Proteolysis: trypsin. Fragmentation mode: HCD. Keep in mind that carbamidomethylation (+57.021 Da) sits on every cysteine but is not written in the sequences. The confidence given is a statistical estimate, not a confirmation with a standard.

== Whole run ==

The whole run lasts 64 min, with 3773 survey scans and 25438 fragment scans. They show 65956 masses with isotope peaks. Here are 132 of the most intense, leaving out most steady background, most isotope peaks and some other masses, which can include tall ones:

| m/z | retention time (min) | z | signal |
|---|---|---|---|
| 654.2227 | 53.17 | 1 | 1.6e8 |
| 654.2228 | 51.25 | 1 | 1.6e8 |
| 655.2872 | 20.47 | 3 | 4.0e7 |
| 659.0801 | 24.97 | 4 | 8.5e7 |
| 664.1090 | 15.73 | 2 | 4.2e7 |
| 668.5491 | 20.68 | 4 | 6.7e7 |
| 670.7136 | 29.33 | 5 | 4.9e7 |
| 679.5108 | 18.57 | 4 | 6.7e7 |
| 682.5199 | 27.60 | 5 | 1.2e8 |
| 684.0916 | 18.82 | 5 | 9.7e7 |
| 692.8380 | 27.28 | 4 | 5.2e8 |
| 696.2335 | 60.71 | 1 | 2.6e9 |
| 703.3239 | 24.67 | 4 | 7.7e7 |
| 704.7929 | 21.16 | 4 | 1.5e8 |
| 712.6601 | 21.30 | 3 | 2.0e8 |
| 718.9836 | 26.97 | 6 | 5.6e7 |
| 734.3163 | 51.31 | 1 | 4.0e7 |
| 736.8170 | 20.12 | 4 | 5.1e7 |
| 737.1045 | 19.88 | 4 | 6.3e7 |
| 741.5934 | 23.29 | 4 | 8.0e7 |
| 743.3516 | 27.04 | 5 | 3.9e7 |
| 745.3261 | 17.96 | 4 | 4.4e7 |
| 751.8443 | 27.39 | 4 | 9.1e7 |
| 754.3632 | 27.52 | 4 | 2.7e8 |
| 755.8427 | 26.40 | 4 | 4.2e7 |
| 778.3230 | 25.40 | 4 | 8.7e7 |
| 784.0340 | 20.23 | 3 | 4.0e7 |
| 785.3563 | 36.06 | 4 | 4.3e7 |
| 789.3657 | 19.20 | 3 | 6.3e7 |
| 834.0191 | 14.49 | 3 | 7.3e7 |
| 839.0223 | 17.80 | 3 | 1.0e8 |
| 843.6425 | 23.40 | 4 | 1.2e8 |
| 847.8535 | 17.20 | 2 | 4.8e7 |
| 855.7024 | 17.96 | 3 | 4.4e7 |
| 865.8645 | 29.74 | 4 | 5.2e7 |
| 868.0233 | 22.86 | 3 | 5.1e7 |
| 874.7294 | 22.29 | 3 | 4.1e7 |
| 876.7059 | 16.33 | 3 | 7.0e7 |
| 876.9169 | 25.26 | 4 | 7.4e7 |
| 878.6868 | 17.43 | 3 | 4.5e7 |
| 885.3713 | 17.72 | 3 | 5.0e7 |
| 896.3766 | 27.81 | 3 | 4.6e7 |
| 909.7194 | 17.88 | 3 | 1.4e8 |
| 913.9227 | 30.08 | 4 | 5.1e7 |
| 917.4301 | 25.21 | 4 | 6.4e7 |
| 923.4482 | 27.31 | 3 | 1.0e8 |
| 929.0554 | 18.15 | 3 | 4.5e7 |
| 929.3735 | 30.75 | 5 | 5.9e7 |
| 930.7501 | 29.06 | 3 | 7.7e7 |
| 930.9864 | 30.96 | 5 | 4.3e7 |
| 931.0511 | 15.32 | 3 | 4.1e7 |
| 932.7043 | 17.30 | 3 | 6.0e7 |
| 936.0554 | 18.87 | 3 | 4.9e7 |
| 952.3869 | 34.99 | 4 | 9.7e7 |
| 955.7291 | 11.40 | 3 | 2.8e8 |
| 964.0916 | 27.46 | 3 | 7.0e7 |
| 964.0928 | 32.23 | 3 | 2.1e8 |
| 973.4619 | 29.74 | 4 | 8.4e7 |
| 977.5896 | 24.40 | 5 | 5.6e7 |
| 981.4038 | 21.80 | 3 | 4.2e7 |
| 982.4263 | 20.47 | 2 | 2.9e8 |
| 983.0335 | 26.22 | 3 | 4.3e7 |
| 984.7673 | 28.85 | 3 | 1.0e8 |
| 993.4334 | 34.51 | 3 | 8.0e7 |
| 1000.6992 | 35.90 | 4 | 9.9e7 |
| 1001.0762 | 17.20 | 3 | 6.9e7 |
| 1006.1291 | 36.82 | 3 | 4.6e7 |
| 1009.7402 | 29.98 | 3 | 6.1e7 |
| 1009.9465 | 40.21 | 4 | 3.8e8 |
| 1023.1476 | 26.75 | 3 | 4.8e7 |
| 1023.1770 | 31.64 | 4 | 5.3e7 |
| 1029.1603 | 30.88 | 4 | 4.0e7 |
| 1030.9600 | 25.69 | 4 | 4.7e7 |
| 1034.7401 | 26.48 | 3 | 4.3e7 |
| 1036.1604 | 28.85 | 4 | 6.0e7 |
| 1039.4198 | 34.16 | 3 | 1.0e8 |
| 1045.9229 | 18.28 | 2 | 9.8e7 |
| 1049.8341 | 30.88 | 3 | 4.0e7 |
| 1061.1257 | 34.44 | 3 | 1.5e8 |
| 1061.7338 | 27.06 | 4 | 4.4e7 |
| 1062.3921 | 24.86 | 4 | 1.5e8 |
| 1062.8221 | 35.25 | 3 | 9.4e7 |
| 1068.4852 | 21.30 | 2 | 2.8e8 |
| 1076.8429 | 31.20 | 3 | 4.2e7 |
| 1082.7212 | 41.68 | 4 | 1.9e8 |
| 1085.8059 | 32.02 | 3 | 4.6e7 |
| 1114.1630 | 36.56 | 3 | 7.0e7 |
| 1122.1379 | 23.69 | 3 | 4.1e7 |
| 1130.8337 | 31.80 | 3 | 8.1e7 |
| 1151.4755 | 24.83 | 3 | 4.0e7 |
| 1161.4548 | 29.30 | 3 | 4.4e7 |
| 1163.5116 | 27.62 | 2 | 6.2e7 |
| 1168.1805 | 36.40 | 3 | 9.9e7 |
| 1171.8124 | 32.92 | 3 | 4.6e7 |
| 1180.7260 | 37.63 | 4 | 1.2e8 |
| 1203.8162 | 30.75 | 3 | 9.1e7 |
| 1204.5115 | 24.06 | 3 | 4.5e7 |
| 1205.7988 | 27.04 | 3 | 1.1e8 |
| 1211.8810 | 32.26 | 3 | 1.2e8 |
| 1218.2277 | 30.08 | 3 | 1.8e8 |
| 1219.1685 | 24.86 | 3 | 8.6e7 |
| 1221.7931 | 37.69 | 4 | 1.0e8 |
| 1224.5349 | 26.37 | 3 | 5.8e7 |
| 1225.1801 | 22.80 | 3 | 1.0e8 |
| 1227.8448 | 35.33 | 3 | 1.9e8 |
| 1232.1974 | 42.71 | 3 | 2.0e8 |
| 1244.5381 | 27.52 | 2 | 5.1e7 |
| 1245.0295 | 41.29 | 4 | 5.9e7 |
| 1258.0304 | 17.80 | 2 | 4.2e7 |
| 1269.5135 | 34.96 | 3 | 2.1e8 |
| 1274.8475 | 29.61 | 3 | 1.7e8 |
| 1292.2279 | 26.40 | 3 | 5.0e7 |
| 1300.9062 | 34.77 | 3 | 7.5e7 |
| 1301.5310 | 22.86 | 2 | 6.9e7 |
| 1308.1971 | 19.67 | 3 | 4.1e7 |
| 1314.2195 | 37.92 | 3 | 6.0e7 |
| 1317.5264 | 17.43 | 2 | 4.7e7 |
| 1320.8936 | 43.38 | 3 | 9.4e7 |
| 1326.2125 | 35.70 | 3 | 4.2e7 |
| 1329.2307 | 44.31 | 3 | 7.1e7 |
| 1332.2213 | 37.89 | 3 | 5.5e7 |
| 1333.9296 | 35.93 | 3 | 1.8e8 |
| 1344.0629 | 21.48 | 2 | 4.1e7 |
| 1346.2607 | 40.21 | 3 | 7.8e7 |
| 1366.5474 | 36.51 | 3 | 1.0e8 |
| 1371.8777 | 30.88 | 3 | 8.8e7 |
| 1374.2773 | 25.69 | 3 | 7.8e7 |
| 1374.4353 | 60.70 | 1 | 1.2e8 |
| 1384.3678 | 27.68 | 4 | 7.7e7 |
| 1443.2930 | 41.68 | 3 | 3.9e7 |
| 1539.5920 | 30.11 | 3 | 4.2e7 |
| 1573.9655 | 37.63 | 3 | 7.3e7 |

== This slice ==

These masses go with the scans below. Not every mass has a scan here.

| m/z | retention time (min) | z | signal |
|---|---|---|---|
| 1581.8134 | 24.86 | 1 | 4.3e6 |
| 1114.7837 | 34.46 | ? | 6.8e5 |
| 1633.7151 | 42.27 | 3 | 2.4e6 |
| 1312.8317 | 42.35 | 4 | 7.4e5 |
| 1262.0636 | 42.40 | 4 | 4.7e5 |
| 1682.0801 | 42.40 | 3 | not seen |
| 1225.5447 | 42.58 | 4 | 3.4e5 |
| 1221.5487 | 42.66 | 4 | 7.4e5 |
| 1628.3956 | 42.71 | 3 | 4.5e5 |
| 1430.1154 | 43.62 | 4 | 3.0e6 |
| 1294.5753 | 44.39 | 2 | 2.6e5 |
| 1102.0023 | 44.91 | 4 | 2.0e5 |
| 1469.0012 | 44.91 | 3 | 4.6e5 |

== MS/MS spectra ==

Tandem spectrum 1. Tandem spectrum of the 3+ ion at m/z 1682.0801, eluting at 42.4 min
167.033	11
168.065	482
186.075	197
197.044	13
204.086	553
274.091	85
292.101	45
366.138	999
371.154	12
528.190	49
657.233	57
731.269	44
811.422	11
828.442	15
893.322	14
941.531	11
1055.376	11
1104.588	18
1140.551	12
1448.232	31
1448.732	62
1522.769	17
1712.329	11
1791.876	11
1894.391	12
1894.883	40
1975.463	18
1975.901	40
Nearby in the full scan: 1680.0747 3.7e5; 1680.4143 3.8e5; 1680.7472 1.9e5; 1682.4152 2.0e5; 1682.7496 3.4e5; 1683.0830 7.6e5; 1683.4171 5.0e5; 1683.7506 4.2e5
Identified fragments: no ion series assigned
Interpretation: unassigned

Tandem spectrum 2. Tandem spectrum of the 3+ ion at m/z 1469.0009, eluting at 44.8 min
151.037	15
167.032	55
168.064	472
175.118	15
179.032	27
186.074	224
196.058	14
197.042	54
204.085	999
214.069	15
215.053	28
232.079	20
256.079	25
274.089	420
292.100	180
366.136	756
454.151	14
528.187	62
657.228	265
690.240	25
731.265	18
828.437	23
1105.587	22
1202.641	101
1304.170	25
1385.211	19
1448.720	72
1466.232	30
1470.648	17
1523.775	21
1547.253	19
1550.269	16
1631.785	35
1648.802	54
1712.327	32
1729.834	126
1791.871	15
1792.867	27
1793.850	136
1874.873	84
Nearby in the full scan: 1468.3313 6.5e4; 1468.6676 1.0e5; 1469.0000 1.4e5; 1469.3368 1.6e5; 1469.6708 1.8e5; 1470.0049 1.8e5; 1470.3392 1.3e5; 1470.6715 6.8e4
Identified fragments: no ion series assigned
Interpretation: unassigned

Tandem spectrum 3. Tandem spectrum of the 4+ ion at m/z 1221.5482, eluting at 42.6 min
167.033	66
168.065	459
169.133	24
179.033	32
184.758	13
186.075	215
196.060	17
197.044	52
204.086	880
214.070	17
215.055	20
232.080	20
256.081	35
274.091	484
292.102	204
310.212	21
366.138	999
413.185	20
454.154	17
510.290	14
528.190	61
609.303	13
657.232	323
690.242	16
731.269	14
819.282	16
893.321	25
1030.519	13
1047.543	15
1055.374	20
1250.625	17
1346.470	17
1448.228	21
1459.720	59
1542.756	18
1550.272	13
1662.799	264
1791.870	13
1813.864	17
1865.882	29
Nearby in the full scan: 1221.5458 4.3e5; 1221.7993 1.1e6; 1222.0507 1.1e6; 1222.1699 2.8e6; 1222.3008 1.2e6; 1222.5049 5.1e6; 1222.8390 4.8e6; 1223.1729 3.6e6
Identified fragments: no ion series assigned
Interpretation: no peptide assigned

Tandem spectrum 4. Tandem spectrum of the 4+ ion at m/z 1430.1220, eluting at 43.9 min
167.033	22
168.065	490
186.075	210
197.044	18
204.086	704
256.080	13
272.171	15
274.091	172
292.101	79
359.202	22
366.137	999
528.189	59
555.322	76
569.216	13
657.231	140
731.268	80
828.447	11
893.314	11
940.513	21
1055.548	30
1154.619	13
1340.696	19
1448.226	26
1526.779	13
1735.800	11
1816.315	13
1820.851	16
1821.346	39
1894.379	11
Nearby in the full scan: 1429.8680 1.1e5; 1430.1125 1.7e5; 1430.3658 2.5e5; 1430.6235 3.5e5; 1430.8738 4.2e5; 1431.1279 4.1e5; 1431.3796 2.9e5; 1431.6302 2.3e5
Identified fragments: no ion series assigned
Interpretation: unknown

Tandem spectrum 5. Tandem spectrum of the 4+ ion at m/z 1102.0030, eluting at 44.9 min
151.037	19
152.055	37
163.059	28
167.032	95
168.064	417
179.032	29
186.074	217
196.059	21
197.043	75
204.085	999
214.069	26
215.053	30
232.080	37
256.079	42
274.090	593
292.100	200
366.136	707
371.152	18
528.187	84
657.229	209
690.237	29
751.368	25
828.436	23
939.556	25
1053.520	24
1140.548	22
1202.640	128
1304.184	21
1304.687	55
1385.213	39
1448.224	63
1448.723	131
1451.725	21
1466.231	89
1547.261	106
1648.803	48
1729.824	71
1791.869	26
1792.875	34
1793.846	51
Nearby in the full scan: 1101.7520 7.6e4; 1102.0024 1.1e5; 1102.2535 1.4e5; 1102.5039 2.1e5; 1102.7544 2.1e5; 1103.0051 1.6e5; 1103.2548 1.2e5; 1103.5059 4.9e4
Identified fragments: no ion series assigned
Interpretation: unidentified

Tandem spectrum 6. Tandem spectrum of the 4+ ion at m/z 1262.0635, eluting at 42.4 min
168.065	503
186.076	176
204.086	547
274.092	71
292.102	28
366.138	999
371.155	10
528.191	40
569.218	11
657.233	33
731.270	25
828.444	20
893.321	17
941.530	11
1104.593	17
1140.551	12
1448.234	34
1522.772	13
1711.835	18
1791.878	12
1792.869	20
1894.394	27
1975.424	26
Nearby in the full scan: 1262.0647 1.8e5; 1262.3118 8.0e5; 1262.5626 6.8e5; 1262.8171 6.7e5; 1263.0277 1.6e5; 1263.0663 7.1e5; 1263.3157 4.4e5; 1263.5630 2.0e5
Identified fragments: no ion series assigned
Interpretation: unknown

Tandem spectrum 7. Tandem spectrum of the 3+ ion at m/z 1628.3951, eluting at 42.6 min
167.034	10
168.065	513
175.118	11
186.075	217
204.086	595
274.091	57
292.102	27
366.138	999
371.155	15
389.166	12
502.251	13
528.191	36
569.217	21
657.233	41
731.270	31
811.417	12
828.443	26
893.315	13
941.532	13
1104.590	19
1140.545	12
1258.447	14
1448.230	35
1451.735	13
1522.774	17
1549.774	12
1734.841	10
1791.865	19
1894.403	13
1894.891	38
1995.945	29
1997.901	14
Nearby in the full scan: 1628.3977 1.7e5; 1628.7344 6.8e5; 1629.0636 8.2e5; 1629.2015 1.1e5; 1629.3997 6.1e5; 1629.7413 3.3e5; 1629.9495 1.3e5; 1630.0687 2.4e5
Identified fragments: 175.118 (y1 +R); 389.166 (b4); 502.251 (b5 +I); 828.443 (b8 +LNV); 941.532 (b9 +L); 1104.590 (b10 +Y); 1734.841 (y16-NH3); 371.155 (b4-H2O); 811.417 (b8-NH3); 168.065 (HexNAc-2H2O); 186.075 (HexNAc-H2O); 204.086 (HexNAc); 366.138 (HexHexNAc); 528.191 (Hex2HexNAc); 1448.230 (Y1²⁺); 1549.774 (Y2²⁺)
Interpretation: SDSVILNVLYGPDAPTISPLNTSYR plus an N-glycan near 2191 Da; its composition is open
ID confidence: 0.90
Alternatives: -

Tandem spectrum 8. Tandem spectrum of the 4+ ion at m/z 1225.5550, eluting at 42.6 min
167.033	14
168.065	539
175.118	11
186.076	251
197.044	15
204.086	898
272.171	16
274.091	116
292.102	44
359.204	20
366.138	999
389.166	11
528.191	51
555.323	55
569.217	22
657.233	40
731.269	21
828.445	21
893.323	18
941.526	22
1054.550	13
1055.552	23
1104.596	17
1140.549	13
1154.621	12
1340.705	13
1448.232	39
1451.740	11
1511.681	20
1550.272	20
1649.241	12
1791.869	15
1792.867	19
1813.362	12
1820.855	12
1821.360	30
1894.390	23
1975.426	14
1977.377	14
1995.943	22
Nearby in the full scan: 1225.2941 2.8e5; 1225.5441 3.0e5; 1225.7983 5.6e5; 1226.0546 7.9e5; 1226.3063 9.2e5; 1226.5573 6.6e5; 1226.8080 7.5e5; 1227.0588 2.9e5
Identified fragments: 175.118 (y1 +R); 389.166 (b4); 828.445 (b8); 941.526 (b9 +L); 1104.596 (b10 +Y); 168.065 (HexNAc-2H2O); 186.076 (HexNAc-H2O); 204.086 (HexNAc); 274.091 (NeuAc-H2O); 292.102 (NeuAc); 366.138 (HexHexNAc); 528.191 (Hex2HexNAc); 657.233 (HexHexNAcNeuAc); 1448.232 (Y1²⁺); 1792.867 (Y5²⁺)
Interpretation: SDSVILNVLYGPDAPTISPLNTSYR with an N-glycan of about 2206 Da, composition not settled, taking the precursor as the M+1 isotope peak
ID confidence: 0.90
Alternatives: -

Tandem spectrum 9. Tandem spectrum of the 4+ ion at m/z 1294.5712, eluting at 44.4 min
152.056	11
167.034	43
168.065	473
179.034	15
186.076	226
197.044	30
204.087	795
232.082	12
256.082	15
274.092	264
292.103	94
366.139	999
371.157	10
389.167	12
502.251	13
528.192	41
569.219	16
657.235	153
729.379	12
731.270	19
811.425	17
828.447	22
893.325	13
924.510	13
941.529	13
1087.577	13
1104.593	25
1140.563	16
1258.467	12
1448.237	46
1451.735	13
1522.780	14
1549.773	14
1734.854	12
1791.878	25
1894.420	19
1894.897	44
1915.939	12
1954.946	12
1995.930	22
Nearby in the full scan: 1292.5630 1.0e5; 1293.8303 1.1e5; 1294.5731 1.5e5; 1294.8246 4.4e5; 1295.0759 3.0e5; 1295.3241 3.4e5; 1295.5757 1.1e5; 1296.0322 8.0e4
Identified fragments: 389.167 (b4); 502.251 (b5 +I); 729.379 (b7 +LN); 828.447 (b8 +V); 941.529 (b9 +L); 1104.593 (b10 +Y); 371.157 (b4-H2O); 811.425 (b8-NH3); 924.510 (b9-NH3); 1087.577 (b10-NH3); 168.065 (HexNAc-2H2O); 186.076 (HexNAc-H2O); 204.087 (HexNAc); 274.092 (NeuAc-H2O); 292.103 (NeuAc); 366.139 (HexHexNAc); 528.192 (Hex2HexNAc); 657.235 (HexHexNAcNeuAc); 1448.237 (Y1²⁺); 1549.773 (Y2²⁺)
Interpretation: SDSVILNVLYGPDAPTISPLN(HexNAc6Hex6NeuAc1)TSYR selected as M+1
ID confidence: 0.90
Alternatives: -

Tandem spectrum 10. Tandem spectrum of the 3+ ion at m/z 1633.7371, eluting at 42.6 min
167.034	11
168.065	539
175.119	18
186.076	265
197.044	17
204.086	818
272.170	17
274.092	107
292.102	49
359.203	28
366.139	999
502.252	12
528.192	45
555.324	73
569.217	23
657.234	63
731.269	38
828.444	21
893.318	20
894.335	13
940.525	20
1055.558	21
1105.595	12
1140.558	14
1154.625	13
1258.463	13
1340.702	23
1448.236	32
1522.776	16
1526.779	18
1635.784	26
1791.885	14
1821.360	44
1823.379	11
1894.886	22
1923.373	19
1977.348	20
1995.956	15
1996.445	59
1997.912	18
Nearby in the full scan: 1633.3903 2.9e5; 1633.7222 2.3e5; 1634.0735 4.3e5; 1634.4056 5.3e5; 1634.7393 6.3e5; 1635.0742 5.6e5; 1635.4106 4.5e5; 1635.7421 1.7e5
Identified fragments: no ion series assigned
Interpretation: none found

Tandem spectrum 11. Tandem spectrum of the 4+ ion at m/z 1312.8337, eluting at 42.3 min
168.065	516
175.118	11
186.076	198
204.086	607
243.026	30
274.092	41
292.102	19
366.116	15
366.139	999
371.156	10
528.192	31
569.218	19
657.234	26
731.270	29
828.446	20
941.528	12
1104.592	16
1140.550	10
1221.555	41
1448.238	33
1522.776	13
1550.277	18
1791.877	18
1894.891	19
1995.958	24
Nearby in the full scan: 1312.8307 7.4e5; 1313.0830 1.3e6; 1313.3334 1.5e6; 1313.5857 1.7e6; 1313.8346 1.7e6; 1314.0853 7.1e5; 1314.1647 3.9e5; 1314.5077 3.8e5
Identified fragments: no ion series assigned
Interpretation: none found

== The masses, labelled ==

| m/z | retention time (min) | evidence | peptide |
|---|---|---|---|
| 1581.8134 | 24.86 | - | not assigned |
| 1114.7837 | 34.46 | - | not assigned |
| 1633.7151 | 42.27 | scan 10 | not assigned |
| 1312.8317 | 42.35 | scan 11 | not assigned |
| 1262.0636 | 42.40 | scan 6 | not assigned |
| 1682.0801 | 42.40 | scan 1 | not assigned |
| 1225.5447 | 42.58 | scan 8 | SDSVILNVLYGPDAPTISPLNTSYR, glycosylated (about 2206 Da of glycan, composition uncertain), taking the precursor as the M+1 isotope peak |
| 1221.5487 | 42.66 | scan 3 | not assigned |
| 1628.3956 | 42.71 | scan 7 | SDSVILNVLYGPDAPTISPLNTSYR carrying about 2191 Da of N-glycan of unsettled composition |
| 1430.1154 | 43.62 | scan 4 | not assigned |
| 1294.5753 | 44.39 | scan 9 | SDSVILNVLYGPDAPTISPLN(HexNAc6Hex6NeuAc1)TSYR selected as M+1 |
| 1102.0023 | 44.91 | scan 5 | not assigned |
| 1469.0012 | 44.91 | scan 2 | not assigned |